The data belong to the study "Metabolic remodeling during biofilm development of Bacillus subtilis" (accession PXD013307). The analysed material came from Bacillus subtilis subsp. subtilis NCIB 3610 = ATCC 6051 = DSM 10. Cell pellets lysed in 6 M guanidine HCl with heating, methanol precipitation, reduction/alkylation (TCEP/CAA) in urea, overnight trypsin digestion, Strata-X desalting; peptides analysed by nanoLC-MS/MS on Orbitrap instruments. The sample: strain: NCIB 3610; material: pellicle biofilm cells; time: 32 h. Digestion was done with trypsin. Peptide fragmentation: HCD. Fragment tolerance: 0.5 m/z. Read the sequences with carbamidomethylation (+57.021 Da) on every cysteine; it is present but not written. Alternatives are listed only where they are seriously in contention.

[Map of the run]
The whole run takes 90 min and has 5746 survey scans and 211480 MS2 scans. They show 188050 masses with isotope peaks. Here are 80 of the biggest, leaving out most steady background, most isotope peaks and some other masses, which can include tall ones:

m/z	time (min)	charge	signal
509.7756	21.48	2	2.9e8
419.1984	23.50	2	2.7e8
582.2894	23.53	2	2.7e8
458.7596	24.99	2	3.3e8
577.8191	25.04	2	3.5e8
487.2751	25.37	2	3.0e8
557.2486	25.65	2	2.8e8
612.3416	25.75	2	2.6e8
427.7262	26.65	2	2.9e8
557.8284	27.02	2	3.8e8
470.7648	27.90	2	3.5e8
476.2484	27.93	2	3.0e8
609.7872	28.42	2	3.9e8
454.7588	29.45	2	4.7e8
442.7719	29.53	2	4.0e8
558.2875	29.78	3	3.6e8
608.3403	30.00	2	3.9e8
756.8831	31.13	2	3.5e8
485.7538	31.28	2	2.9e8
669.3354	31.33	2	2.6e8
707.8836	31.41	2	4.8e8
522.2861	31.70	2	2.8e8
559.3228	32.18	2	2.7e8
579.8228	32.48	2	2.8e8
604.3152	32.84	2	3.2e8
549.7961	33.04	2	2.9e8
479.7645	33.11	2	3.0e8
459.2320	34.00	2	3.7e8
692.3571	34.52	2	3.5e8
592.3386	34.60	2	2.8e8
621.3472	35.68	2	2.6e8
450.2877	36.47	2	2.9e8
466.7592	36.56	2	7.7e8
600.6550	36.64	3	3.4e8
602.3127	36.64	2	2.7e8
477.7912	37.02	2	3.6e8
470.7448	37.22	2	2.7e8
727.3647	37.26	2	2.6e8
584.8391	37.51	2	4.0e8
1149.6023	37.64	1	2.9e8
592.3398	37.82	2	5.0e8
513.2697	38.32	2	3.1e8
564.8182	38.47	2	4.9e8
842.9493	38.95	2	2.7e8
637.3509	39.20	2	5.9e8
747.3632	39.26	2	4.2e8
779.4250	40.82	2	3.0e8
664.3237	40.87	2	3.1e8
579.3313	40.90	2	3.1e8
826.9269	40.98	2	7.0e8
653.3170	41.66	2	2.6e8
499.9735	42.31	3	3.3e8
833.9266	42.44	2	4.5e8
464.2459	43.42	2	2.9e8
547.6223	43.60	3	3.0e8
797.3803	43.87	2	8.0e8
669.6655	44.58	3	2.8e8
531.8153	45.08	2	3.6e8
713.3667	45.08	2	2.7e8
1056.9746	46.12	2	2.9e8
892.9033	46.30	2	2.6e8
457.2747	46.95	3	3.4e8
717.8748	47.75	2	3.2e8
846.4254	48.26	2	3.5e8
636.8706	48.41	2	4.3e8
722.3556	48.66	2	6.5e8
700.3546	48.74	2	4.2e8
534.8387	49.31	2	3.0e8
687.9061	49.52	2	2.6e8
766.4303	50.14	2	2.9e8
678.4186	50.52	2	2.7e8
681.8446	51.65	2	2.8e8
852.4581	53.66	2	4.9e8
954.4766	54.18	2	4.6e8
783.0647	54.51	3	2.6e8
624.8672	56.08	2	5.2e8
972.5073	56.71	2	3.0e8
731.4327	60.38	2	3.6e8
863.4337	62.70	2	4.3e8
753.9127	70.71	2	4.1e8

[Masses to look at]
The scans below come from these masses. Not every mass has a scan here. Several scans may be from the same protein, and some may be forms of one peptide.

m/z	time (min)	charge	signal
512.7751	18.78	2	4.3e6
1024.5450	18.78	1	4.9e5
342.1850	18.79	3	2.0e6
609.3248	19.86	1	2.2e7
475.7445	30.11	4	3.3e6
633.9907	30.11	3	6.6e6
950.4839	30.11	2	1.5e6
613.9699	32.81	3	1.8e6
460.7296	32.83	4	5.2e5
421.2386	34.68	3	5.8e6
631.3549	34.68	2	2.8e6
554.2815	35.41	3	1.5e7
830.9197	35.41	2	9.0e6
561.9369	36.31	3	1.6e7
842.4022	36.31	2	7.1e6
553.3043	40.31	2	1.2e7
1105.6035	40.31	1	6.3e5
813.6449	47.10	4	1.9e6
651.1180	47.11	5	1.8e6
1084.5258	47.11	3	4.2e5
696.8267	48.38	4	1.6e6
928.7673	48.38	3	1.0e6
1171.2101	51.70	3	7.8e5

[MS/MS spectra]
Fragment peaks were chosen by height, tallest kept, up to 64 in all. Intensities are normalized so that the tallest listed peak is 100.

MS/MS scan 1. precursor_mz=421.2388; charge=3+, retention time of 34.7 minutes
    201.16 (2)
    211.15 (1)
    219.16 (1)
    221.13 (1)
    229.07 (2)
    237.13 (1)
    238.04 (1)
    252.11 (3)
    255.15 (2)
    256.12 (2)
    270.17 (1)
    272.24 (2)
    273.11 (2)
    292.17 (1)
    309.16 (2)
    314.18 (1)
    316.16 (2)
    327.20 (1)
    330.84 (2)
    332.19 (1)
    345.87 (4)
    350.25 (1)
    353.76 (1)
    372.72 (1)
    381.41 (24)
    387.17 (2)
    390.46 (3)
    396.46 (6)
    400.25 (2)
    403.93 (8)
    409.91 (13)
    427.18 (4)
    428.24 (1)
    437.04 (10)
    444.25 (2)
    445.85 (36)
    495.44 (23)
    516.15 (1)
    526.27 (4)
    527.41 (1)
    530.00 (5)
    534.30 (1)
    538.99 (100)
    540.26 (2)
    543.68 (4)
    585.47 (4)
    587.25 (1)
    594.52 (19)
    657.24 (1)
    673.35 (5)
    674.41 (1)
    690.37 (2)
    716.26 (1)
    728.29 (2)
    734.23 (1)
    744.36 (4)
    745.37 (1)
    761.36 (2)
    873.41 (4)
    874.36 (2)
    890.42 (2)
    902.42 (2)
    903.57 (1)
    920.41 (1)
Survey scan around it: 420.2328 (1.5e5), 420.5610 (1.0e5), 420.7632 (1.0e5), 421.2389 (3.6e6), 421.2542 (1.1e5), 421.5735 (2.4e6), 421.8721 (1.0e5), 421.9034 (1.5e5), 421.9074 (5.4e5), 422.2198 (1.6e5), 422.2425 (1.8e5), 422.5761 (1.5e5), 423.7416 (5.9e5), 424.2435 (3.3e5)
Fragment assignments: y3 +LRR = 444.25 | y5 2+ +FV = 345.87 | y6 2+ +A = 381.41 | y7 2+ +E = 445.85 | y8 2+ +V = 495.44 | y9 2+ +S = 538.99 | b8 2+ = 409.91 | y3-NH3 = 427.18 | y4-NH3 = 526.27 | y7-H2O 2+ = 437.04 | y9-H2O 2+ = 530.00 | y3-NH3 isotope = 428.24 | y4-NH3 isotope = 527.41
Candidates, best first:
- GQSVEAFVLRR (prob. 99%)

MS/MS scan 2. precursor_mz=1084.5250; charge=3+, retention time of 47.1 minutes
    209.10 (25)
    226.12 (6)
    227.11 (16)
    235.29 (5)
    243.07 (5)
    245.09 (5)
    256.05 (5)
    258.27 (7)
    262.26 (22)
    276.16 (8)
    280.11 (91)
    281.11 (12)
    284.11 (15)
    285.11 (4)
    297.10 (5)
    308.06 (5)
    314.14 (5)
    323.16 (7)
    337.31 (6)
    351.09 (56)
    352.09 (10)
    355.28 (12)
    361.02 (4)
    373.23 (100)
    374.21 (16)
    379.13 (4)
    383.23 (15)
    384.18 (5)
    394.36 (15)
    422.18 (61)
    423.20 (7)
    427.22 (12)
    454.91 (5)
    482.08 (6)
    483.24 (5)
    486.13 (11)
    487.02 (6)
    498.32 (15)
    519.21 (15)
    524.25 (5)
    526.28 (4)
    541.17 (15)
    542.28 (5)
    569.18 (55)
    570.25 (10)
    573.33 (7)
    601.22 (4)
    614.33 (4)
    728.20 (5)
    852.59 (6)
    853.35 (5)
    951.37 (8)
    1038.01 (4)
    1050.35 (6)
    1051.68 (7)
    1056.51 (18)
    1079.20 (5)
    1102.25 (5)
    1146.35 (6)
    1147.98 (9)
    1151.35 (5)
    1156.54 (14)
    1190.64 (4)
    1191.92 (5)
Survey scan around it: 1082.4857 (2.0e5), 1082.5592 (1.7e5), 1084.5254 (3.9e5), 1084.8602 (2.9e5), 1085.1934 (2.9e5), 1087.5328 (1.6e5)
Fragment assignments: y2 +EK = 276.16 | y3 +P = 373.23 | y4 +I = 486.13 | y5 +K = 614.33 | y10 = 1190.64 | b3 +AAH = 280.11 | b4 +A = 351.09 | b5 +A = 422.18 | b6 +F = 569.18 | b9 +PWV = 951.37 | a6 = 541.17 | b4 isotope = 352.09 | y3 isotope = 374.21 | b5 isotope = 423.20 | b6 isotope = 570.25
Candidates, best first:
- AAHAAFPWVVTWDDHEVENNYANKIPEK (prob. 99%)

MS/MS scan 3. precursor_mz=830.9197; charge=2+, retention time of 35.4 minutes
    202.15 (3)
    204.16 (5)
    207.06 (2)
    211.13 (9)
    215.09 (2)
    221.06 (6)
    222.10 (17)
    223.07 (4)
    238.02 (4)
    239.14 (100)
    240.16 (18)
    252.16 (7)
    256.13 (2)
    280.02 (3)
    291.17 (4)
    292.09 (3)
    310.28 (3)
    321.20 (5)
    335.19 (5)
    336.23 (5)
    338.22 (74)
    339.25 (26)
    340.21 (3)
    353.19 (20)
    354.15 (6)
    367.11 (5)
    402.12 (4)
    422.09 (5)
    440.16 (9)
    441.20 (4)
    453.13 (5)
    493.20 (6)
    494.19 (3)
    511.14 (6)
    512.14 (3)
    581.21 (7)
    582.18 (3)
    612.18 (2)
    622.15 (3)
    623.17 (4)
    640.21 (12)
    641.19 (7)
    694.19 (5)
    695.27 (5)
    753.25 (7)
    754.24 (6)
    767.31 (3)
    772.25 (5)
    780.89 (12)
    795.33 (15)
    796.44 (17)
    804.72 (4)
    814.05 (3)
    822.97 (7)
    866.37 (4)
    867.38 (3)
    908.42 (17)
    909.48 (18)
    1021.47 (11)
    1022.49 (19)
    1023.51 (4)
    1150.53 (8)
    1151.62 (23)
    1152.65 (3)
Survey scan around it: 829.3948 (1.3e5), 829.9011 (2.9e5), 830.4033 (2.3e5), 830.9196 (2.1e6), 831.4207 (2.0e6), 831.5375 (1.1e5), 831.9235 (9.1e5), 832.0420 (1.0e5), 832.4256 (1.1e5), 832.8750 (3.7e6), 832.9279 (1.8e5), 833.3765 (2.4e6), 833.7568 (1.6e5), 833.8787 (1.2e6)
Fragment assignments: y2 +YR = 338.22 | y3 +D = 453.13 | y4 +Q = 581.21 | y5 +L = 694.19 | y6 +T = 795.33 | y7 +I = 908.42 | y8 +I = 1021.47 | y9 +E = 1150.53 | y13 2+ = 780.89 | b2 +TH = 239.14 | b3 +N = 353.19 | b4 +S = 440.16 | b5 +A = 511.14 | b6 +E = 640.21 | b7 +I = 753.25 | b8 +I = 866.37 | y2-NH3 = 321.20 | b2-H2O = 221.06 | b3-H2O = 335.19 | b4-H2O = 422.09 | b5-H2O = 493.20 | b6-H2O = 622.15 | b6-NH3 = 623.17 | a2 = 211.13 | a6 = 612.18 | b3 isotope = 354.15 | y4 isotope = 582.18
Candidates, best first:
- THNSAEIITLQDYR (prob. 99%)

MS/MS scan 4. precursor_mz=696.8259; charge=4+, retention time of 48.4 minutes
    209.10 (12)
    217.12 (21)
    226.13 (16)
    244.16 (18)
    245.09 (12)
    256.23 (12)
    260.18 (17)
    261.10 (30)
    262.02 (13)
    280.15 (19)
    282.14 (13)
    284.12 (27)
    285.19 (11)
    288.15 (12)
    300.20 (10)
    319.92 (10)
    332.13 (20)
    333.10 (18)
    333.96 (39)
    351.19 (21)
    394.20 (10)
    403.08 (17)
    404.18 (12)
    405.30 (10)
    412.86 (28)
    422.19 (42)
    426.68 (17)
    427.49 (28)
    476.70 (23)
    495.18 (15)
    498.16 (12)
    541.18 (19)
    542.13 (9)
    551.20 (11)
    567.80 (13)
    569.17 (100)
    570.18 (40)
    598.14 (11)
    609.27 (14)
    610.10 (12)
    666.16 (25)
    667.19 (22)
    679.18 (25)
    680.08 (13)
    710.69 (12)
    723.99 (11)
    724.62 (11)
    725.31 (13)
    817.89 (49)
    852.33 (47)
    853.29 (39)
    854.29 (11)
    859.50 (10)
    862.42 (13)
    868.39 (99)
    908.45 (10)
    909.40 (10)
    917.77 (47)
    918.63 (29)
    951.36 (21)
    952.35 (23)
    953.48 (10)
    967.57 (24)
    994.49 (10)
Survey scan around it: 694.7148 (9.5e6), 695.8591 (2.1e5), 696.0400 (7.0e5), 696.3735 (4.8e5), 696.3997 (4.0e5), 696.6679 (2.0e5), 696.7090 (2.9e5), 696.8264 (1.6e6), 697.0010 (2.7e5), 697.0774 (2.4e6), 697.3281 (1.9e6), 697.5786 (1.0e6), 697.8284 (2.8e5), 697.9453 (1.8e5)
Compared with scan 2, this peptide measures about 467.28 Da lighter. The peaks in common include that scan's b3, b4, b5 and b6.
Fragment assignments: y2 +NK = 261.10 | y3 +A = 332.13 | y4 +Y = 495.18 | y5 +N = 609.27 | y8 +VEN = 951.36 | b3 +AAH = 280.15 | b4 +A = 351.19 | b5 +A = 422.19 | b6 +F = 569.17 | b7 2+ +P = 333.96 | b6-H2O = 551.20 | a5 = 394.20 | b8 2+ or y7 2+ = 426.68 | a6 or y9 2+ = 541.18 | y7 or b8 = 852.33 | b16-H2O 2+ or y15-H2O 2+ = 908.45 | y15 2+ or b16 2+ = 917.77 | b6 isotope = 570.18
Candidates, best first:
- AAHAAFPWVVTWDDHEVENNYANK (prob. 99%)

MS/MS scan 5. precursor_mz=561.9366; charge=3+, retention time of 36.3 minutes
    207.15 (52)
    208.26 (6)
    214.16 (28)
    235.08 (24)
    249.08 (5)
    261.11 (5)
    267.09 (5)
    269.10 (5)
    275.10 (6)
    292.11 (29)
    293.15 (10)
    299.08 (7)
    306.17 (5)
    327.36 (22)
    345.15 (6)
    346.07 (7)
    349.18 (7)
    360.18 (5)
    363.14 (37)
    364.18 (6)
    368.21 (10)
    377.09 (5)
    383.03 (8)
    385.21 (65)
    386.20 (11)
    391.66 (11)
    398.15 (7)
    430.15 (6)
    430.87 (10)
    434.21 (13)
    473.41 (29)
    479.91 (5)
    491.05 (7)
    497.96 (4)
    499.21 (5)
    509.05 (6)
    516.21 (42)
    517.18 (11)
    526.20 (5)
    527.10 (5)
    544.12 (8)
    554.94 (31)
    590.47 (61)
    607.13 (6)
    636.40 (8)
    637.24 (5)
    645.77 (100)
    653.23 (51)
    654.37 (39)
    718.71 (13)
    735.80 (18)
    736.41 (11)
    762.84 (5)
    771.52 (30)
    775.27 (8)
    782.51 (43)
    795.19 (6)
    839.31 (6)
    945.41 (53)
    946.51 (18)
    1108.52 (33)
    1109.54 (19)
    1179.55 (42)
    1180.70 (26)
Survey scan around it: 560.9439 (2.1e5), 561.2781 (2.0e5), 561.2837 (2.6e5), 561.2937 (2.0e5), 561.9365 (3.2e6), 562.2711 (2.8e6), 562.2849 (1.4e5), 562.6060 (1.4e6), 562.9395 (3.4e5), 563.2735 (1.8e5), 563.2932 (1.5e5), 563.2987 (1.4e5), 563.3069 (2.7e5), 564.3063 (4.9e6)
Fragment assignments: y3 +PLR = 385.21 | y5 +HM = 653.23 | y5 2+ = 327.36 | y6 +E = 782.51 | y6 2+ = 391.66 | y7 +Y = 945.41 | y7 2+ = 473.41 | y8 +Y = 1108.52 | y8 2+ = 554.94 | y9 +A = 1179.55 | y9 2+ = 590.47 | y11 2+ +YQ = 735.80 | y12 2+ +A = 771.52 | b3 +AAA = 214.16 | b4 +Y = 377.09 | y3-NH3 = 368.21 | y4-NH3 = 499.21 | y5-NH3 = 636.40 | a4 = 349.18 | y4 or b9 2+ = 516.21 | y3 isotope = 386.20 | y7 isotope = 946.51 | y8 isotope = 1109.54 | y9 isotope = 1180.70
Candidates, best first:
- AAAYQAYYEHMPLR (prob. 99%)

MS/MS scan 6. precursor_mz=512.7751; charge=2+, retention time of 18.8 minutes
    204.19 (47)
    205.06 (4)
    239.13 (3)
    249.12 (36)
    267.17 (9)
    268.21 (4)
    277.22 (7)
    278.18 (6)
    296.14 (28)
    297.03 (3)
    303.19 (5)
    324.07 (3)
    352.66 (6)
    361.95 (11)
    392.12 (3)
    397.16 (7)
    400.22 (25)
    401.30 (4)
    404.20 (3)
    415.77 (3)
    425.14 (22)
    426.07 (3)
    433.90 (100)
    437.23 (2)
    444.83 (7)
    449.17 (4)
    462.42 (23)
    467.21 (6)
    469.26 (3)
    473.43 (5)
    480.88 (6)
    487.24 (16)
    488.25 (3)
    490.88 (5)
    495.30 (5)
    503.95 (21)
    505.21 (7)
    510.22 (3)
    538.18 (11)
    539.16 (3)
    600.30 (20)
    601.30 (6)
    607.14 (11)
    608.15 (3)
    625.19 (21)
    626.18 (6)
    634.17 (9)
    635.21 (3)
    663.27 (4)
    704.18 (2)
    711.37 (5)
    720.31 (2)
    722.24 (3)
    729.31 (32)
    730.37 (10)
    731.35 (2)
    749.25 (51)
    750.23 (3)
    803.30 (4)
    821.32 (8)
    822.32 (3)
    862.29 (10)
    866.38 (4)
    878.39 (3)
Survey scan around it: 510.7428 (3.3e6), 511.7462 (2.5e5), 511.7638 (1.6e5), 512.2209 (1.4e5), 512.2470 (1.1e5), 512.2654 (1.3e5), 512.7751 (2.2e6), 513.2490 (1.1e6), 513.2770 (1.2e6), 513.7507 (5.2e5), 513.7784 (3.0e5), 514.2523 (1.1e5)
Fragment assignments: y2 +GK = 204.19 | y3 +V = 303.19 | y4 +P = 400.22 | y5 +S = 487.24 | y6 +L = 600.30 | y7 +E = 729.31 | y8 +H = 866.38 | y8 2+ = 433.90 | y9 2+ +G = 462.42 | b3 +TGH = 296.14 | b4 +E = 425.14 | b5 +L = 538.18 | b6 +S = 625.19 | b7 +P = 722.24 | b8 +V = 821.32 | b9 +G = 878.39 | y5-H2O = 469.26 | y7-H2O = 711.37 | b6-H2O = 607.14 | b8-H2O = 803.30 | a4 = 397.16 | a5 = 510.22 | prec-H2O 2+ = 503.95 | y4 isotope = 401.30 | b4 isotope = 426.07 | y5 isotope = 488.25 | b5 isotope = 539.16 | y6 isotope = 601.30 | b6-H2O isotope = 608.15 | b6 isotope = 626.18 | y7 isotope = 730.37 | b8 isotope = 822.32
Candidates, best first:
- TGHELSPVGK (prob. 99%)

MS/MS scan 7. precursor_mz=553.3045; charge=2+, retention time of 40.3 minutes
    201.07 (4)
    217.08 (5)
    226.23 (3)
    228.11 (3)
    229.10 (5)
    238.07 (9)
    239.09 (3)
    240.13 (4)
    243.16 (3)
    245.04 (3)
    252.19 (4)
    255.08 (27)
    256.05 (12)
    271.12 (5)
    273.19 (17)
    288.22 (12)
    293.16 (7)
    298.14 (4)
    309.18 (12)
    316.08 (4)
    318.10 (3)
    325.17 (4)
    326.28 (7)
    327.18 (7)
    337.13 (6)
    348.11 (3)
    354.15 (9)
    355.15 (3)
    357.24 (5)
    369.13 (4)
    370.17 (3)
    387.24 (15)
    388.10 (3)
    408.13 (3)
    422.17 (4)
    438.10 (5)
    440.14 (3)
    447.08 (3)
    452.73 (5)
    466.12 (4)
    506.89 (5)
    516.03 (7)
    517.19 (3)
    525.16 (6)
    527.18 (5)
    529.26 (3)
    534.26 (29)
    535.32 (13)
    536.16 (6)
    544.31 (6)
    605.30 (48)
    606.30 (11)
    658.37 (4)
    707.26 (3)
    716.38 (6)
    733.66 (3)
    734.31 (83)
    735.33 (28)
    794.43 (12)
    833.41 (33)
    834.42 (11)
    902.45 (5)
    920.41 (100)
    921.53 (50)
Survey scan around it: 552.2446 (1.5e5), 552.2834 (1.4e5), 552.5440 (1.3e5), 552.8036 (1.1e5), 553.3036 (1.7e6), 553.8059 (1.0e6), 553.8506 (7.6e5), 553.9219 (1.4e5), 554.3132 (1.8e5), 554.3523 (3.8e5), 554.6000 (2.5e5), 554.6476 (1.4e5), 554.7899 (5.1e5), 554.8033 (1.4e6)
Fragment assignments: y2 +LR = 288.22 | y3 +V = 387.24 | y4 +F = 534.26 | y5 +A = 605.30 | y6 +E = 734.31 | y7 +V = 833.41 | y8 +S = 920.41 | b3 +GQS = 273.19 | y2-NH3 = 271.12 | y6-H2O = 716.38 | y8-H2O = 902.45 | b3-H2O = 255.08 | b4-H2O = 354.15 | a3 = 245.04 | y3 isotope = 388.10 | y4 isotope = 535.32 | y5 isotope = 606.30 | y6 isotope = 735.33 | y7 isotope = 834.42 | y8 isotope = 921.53
Candidates, best first:
- GQSVEAFVLR (prob. 99%)

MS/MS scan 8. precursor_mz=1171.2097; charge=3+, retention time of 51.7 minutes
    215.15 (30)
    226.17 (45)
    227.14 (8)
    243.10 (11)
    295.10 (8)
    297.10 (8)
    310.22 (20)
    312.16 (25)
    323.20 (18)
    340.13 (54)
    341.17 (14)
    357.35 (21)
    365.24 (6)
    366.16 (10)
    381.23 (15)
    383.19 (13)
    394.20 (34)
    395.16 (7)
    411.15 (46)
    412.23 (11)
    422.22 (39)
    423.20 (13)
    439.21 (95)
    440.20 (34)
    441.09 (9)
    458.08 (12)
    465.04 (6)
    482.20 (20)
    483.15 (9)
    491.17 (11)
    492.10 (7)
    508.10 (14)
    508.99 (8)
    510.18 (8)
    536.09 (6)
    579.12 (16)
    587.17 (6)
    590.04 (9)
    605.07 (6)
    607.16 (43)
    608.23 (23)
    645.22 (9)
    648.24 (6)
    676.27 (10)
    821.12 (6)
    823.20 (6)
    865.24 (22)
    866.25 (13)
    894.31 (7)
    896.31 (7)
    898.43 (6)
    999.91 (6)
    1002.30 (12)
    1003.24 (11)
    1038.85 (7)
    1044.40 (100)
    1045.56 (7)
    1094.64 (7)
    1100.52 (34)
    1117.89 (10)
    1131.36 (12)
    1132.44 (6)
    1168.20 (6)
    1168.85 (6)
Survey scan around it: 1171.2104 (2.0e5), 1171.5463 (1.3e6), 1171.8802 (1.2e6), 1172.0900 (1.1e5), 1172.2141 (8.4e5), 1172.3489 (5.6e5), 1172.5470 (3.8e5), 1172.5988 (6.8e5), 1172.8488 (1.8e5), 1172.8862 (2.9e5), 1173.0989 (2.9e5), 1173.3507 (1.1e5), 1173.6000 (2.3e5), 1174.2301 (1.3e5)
Fragment assignments: y2 +YK = 310.22 | y3 +A = 381.23 | y4 +T = 482.20 | y5 +Y = 645.22 | y5 2+ = 323.20 | y7 +GY = 865.24 | y8 +H = 1002.30 | y9 +E = 1131.36 | y17 2+ = 1044.40 | y18 2+ +F = 1117.89 | y19 2+ +T = 1168.20 | b2 +TL = 215.15 | b3 +P = 312.16 | b4 +A = 383.19 | b9 2+ = 411.15 | b4-H2O = 365.24 | b21-H2O 2+ = 1100.52 | y7 isotope = 866.25 | y9 isotope = 1132.44
Candidates, best first:
- TLPAPGANVPQMTFAFASCQQYEHGYYTAYK (prob. 98%)

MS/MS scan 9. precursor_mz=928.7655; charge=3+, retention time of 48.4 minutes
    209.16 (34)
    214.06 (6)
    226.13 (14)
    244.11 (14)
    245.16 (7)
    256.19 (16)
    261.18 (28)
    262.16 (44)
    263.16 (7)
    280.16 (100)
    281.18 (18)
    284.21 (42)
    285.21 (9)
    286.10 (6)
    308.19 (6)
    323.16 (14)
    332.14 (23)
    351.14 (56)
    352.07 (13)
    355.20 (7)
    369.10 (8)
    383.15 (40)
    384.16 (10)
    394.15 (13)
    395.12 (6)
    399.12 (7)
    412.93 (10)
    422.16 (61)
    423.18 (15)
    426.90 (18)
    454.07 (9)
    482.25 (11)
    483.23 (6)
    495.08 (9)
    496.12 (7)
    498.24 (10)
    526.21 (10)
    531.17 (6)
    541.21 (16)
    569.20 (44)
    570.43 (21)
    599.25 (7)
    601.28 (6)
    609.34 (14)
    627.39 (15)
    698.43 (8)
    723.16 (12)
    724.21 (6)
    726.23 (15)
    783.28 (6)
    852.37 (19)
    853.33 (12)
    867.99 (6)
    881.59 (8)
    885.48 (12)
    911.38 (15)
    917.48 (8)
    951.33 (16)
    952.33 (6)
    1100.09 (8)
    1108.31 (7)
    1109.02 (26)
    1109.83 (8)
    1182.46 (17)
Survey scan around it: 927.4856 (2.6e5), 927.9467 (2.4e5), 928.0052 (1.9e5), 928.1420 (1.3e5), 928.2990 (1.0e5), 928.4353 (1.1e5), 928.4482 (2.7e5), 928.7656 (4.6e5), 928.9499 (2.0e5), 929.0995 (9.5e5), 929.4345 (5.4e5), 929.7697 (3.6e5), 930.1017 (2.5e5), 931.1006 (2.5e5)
Same neutral mass as scan 4, in a different charge state and at about the same time. Shared peaks include scan 4's b4, b5, b6, y2, y3, y4, y5 and y8.
Fragment assignments: y2 +NK = 261.18 | y3 +A = 332.14 | y4 +Y = 495.08 | y5 +N = 609.34 | y6 +N = 723.16 | y8 +VE = 951.33 | y14 2+ = 867.99 | y19 2+ = 1182.46 | b3 +AAH = 280.16 | b4 +A = 351.14 | b5 +A = 422.16 | b6 +F = 569.20 | b10 2+ = 526.21 | y2-NH3 = 244.11 | b3-H2O = 262.16 | a4 = 323.16 | a5 = 394.15 | b8 2+ or y7 2+ = 426.90 | a6 or y9 2+ = 541.21 | y7 or b8 = 852.37 | y15 2+ or b16 2+ = 917.48 | b4 isotope = 352.07 | b5 isotope = 423.18 | y8 isotope = 952.33
Candidates, best first:
- AAHAAFPWVVTWDDHEVENNYANK (prob. 99%)

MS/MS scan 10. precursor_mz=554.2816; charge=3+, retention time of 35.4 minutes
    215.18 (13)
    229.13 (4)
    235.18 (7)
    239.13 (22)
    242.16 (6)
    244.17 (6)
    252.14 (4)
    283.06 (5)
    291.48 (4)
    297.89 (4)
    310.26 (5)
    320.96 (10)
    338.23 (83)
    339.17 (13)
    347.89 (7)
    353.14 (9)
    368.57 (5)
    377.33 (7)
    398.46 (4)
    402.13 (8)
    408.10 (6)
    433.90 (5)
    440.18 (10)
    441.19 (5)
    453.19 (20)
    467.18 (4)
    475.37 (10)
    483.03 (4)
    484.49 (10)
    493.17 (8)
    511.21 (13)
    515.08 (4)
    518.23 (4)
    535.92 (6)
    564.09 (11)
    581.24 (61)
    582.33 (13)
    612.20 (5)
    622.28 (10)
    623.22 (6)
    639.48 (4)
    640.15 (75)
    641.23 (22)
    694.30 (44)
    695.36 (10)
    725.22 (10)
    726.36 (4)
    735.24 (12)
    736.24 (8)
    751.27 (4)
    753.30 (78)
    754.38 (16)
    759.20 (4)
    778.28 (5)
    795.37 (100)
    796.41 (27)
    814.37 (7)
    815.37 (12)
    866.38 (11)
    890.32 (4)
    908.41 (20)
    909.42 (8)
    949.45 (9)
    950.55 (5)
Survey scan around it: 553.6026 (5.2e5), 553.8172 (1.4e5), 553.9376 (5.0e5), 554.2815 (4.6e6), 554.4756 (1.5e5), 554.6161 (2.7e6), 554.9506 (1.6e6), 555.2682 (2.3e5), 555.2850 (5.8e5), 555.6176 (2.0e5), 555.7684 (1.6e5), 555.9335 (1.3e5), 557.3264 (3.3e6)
The same neutral mass as scan 3, at another charge and at about the same time. Recurring here: scan 3's b7, b8, y2, y3, y4, y5, y6 and y7.
Fragment assignments: y2 +YR = 338.23 | y3 +D = 453.19 | y4 +Q = 581.24 | y5 +L = 694.30 | y6 +T = 795.37 | y7 +I = 908.41 | b2 +TH = 239.13 | b3 +N = 353.14 | b4 +S = 440.18 | b5 +A = 511.21 | b6 +E = 640.15 | b7 +I = 753.30 | b7 2+ = 377.33 | b8 +I = 866.38 | b8 2+ = 433.90 | b9 2+ +T = 484.49 | b5-H2O = 493.17 | b6-H2O = 622.28 | b9-H2O = 949.45 | b9-H2O 2+ = 475.37 | a6 = 612.20 | y4 isotope = 582.33 | b6 isotope = 641.23 | y5 isotope = 695.36 | b7 isotope = 754.38 | y6 isotope = 796.41 | y7 isotope = 909.42 | b9-H2O isotope = 950.55
Candidates, best first:
- THNSAEIITLQDYR (prob. 99%)

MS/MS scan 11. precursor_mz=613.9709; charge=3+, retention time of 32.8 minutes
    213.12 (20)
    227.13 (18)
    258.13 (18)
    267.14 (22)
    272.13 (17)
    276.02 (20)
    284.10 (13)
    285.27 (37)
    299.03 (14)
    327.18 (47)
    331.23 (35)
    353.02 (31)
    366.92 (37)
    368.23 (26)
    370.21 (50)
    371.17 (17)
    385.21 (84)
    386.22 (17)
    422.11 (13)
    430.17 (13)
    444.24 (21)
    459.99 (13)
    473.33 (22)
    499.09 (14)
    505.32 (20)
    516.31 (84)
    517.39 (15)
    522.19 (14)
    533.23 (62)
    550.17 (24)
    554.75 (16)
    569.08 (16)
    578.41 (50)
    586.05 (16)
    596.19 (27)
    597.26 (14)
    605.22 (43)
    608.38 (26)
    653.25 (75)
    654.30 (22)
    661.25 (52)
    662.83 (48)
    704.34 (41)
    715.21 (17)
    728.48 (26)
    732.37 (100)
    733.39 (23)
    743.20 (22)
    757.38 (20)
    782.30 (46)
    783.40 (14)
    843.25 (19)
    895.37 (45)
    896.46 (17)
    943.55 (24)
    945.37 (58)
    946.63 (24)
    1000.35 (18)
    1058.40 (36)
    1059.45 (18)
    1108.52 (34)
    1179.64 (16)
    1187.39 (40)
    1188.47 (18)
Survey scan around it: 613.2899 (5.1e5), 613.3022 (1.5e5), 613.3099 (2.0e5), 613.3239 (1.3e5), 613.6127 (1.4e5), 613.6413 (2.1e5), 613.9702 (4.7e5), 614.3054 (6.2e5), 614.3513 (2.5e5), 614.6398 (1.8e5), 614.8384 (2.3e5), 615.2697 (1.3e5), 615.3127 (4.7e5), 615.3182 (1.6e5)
Against scan 5, the neutral mass is about 156.10 Da heavier. Shared peaks include scan 5's y5, y5 2+, y6, y7, y7 2+, y8, y8 2+ and y9. Moved by the same mass: scan 5's b4 to 533.23 (b5 here).
Fragment assignments: y3 +PLR = 385.21 | y4 +M = 516.31 | y5 +H = 653.25 | y5 2+ = 327.18 | y6 +E = 782.30 | y7 +Y = 945.37 | y7 2+ = 473.33 | y8 +Y = 1108.52 | y8 2+ = 554.75 | y9 +A = 1179.64 | b3 +RAA = 299.03 | b5 +AY = 533.23 | b5 2+ = 267.14 | b6 +Q = 661.25 | b6 2+ = 331.23 | b7 +A = 732.37 | b7 2+ = 366.92 | b8 +Y = 895.37 | b9 +Y = 1058.40 | b10 +E = 1187.39 | b11 2+ +H = 662.83 | b12 2+ +M = 728.48 | b4 or y8 3+ = 370.21 | y3 isotope = 386.22 | y4 isotope = 517.39 | b7 isotope = 733.39 | y6 isotope = 783.40 | b8 isotope = 896.46 | b9 isotope = 1059.45 | b10 isotope = 1188.47
Candidates, best first:
- RAAAYQAYYEHMPLR (prob. 99%)

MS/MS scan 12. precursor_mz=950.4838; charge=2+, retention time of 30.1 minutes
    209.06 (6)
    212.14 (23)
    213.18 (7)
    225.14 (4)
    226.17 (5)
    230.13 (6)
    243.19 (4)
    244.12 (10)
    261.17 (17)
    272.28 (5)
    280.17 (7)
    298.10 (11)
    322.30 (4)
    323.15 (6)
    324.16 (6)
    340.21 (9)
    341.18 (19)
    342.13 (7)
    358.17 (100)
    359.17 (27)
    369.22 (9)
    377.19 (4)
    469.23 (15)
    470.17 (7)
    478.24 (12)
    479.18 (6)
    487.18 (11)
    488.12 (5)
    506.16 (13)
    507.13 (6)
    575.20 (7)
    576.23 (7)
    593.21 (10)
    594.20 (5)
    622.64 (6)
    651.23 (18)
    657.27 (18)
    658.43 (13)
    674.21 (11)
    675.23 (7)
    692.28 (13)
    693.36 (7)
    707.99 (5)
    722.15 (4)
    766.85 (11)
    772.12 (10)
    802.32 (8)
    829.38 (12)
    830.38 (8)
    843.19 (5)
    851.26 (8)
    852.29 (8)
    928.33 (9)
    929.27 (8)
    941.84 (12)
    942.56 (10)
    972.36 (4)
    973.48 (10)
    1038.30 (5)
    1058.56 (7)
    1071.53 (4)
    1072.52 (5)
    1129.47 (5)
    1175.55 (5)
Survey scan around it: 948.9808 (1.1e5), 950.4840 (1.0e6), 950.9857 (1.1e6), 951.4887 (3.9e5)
Fragment assignments: y2 +NK = 261.17 | y3 +P = 358.17 | y4 +E = 487.18 | y6 +GL = 657.27 | y9 +EAD = 972.36 | y10 +V = 1071.53 | y14 2+ = 766.85 | b3 +PSL = 298.10 | b4 +A = 369.22 | b5 +H = 506.16 | b6 +S = 593.21 | b7 +V = 692.28 | b8 +H = 829.38 | b9 +V = 928.33 | y2-NH3 = 244.12 | y3-H2O = 340.21 | y4-H2O = 469.23 | b3-H2O = 280.17 | b6-H2O = 575.20 | b6-NH3 = 576.23 | b7-H2O = 674.21 | a4 = 341.18 | a5 = 478.24 | y3 isotope = 359.17 | b5 isotope = 507.13 | b6 isotope = 594.20 | b7 isotope = 693.36 | b8 isotope = 830.38
Candidates, best first:
- PSLAHSVHVEADGLEPNK (prob. 99%)

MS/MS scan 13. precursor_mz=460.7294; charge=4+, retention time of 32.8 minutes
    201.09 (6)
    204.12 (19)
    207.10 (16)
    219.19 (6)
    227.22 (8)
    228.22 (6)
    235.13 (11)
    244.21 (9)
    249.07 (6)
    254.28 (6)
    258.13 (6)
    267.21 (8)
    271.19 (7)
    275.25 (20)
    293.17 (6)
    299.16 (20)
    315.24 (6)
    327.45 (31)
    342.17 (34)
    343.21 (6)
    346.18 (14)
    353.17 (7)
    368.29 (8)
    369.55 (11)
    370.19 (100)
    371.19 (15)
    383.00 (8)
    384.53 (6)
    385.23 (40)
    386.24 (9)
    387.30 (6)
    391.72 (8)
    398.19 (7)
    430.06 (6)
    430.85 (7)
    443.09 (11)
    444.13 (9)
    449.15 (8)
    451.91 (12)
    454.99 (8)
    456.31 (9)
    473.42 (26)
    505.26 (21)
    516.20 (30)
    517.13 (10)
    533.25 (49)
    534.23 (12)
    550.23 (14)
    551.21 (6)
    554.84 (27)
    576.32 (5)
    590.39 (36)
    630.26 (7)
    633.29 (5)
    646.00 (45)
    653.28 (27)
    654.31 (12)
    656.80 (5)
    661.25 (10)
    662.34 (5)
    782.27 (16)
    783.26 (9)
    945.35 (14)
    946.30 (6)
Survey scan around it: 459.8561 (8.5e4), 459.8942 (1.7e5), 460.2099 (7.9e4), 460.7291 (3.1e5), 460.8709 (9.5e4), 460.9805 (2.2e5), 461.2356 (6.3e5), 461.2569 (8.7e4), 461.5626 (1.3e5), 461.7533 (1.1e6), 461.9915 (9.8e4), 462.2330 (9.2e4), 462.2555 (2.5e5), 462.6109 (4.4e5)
Same neutral mass as scan 11, in a different charge state and at about the same time. The peaks in common include scan 11's b6, y3, y5, y5 2+, y6, y7, y7 2+ and y8 2+.
Fragment assignments: y3 +PLR = 385.23 | y5 +HM = 653.28 | y5 2+ = 327.45 | y6 +E = 782.27 | y6 2+ = 391.72 | y7 +Y = 945.35 | y7 2+ = 473.42 | y8 2+ +Y = 554.84 | y9 2+ +A = 590.39 | b3 +RAA = 299.16 | b4 +A = 370.19 | b5 +Y = 533.25 | b5 2+ = 267.21 | b6 +Q = 661.25 | b4-NH3 = 353.17 | a4 = 342.17 | a5 = 505.26 | a6 = 633.29 | y4 or b5-NH3 = 516.20 | prec-H2O 4+ = 456.31 | b4 isotope = 371.19 | y3 isotope = 386.24 | b5 isotope = 534.23 | b6 isotope = 662.34 | y6 isotope = 783.26 | y7 isotope = 946.30
Candidates, best first:
- RAAAYQAYYEHMPLR (prob. 99%)

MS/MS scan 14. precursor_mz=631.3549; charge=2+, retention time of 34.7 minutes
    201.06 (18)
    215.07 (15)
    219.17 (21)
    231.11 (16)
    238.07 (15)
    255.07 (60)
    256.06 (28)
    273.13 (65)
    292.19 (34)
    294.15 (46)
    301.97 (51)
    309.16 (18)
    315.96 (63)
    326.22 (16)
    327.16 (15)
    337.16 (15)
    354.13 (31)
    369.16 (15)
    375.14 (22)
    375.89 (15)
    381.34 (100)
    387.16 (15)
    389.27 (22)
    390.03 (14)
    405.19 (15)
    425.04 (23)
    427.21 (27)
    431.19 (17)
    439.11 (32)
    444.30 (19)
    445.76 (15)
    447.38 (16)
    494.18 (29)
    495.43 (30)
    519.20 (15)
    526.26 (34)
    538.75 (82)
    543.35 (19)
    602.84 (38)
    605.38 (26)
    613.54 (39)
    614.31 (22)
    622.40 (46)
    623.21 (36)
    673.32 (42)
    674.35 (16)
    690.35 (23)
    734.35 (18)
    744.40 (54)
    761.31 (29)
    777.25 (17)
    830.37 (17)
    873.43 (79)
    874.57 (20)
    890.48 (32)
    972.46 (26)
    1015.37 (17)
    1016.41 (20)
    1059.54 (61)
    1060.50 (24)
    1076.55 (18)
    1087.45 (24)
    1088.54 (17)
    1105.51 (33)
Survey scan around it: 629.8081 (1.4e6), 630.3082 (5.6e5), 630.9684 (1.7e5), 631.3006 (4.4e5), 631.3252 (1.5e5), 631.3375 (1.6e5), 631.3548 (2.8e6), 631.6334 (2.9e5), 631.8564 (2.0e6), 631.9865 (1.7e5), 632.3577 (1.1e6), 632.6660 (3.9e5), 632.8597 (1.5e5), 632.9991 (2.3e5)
Same neutral mass as scan 1, in a different charge state and at about the same time. Recurring here: scan 1's y3, y6 2+, y7 2+, y8 2+ and y9 2+.
Fragment assignments: y3 +LRR = 444.30 | y4 +V = 543.35 | y5 +F = 690.35 | y6 +A = 761.31 | y6 2+ = 381.34 | y7 +E = 890.48 | y7 2+ = 445.76 | y8 2+ +V = 495.43 | y9 +S = 1076.55 | y9 2+ = 538.75 | y10 2+ +Q = 602.84 | b3 +GQS = 273.13 | b10 = 1087.45 | y3-NH3 = 427.21 | y8-NH3 = 972.46 | b3-H2O = 255.07 | b4-H2O = 354.13 | prec-H2O 2+ = 622.40 | b10 isotope = 1088.54
Candidates, best first:
- GQSVEAFVLRR (prob. 99%)

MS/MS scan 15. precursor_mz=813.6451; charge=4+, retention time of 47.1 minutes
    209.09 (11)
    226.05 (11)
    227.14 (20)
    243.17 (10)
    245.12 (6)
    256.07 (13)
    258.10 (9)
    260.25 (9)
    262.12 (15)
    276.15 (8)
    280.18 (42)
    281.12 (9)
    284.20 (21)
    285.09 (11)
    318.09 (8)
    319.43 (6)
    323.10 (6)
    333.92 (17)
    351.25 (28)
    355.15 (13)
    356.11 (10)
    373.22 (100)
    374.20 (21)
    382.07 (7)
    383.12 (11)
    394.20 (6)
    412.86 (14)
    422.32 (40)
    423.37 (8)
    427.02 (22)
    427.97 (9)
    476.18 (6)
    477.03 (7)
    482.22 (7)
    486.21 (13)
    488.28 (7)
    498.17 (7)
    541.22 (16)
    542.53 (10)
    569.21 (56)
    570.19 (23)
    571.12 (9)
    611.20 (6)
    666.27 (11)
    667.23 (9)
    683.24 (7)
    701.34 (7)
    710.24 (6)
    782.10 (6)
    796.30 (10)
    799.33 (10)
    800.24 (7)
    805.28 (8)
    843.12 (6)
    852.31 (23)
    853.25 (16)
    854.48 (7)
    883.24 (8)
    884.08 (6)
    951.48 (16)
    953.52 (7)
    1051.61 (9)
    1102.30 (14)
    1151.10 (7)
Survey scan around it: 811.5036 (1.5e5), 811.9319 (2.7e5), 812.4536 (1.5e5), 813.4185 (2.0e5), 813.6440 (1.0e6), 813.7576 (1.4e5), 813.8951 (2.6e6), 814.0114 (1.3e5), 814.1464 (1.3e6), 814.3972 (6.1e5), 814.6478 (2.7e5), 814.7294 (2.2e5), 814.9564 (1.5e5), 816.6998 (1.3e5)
Same neutral mass as scan 2, in a different charge state and at about the same time. Shared peaks include scan 2's b3, b4, b5, b6, b9, y2, y3 and y4.
Fragment assignments: y2 +EK = 276.15 | y3 +P = 373.22 | y4 +I = 486.21 | y7 +ANK = 799.33 | y14 2+ = 843.12 | y19 2+ = 1151.10 | b3 +AAH = 280.18 | b4 +A = 351.25 | b5 +A = 422.32 | b6 +F = 569.21 | b7 +P = 666.27 | b7 2+ = 333.92 | b8 +W = 852.31 | b8 2+ = 427.02 | b9 +V = 951.48 | b9 2+ = 476.18 | y2-H2O = 258.10 | y3-H2O = 355.15 | b3-H2O = 262.12 | a5 = 394.20 | a6 = 541.22 | y3 isotope = 374.20 | b5 isotope = 423.37 | b6 isotope = 570.19
Candidates, best first:
- AAHAAFPWVVTWDDHEVENNYANKIPEK (prob. 99%)

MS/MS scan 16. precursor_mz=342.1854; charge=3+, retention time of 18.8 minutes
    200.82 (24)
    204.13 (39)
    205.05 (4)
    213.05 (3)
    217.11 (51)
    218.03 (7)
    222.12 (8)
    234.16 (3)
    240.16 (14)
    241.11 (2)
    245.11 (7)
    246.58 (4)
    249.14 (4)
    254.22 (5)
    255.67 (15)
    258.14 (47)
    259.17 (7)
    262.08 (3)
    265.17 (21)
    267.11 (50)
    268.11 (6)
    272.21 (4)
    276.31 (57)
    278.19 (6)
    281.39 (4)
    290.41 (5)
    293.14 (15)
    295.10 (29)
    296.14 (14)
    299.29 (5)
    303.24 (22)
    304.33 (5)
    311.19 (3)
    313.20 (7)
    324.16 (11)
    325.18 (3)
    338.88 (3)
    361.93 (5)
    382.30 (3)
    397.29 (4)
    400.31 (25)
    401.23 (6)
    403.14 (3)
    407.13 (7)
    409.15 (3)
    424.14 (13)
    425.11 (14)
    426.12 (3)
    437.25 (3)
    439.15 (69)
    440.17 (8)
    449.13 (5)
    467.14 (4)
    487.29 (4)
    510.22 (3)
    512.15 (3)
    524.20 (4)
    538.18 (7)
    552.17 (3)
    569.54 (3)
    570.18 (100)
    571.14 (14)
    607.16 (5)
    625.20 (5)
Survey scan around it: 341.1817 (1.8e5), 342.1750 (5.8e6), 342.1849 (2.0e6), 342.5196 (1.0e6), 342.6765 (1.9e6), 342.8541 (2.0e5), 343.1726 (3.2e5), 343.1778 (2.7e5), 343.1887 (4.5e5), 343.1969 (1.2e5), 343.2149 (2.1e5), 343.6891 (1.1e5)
The same neutral mass as scan 6, in a different charge state and at about the same time. The peaks in common include scan 6's b4, b5, b6, y2, y3, y4 and y5.
Fragment assignments: y2 +GK = 204.13 | y3 +V = 303.24 | y4 +P = 400.31 | y4 2+ = 200.82 | y5 +S = 487.29 | b4 = 425.11 | b5 +L = 538.18 | b6 +S = 625.20 | b4-H2O = 407.13 | y4 isotope = 401.23 | b4 isotope = 426.12
Candidates, best first:
- TGHELSPVGK (prob. 99%)

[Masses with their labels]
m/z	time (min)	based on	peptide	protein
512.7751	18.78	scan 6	TGHELSPVGK	phoD
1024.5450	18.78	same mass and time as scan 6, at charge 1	TGHELSPVGK	phoD
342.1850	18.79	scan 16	TGHELSPVGK	phoD
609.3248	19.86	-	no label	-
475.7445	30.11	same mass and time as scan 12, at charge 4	PSLAHSVHVEADGLEPNK	phoD
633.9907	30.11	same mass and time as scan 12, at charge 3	PSLAHSVHVEADGLEPNK	phoD
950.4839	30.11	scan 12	PSLAHSVHVEADGLEPNK	phoD
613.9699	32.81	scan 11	RAAAYQAYYEHMPLR	phoD
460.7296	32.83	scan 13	RAAAYQAYYEHMPLR	phoD
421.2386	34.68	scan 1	GQSVEAFVLRR	phoD
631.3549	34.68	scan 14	GQSVEAFVLRR	phoD
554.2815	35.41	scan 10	THNSAEIITLQDYR	phoD
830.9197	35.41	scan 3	THNSAEIITLQDYR	phoD
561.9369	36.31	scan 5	AAAYQAYYEHMPLR	phoD
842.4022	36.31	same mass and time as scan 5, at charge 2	AAAYQAYYEHMPLR	phoD
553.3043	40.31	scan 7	GQSVEAFVLR	phoD
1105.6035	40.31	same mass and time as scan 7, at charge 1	GQSVEAFVLR	phoD
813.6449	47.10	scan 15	AAHAAFPWVVTWDDHEVENNYANKIPEK	phoD
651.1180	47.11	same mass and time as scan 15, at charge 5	AAHAAFPWVVTWDDHEVENNYANKIPEK	phoD
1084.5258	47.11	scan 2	AAHAAFPWVVTWDDHEVENNYANKIPEK	phoD
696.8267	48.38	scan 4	AAHAAFPWVVTWDDHEVENNYANK	phoD
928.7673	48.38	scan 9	AAHAAFPWVVTWDDHEVENNYANK	phoD
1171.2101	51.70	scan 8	TLPAPGANVPQMTFAFASCQQYEHGYYTAYK	phoD

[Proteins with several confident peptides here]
- Scans 1, 2, 3, 4, 5, 6, 7, 8, 9, 10, 11, 12, 13, 14, 15 and 16: 10 peptides of Alkaline phosphatase D (phoD, P42251). These scans cover residues 125-142, 150-159, 162-192, 226-239 and 253-305 of its 583 residues.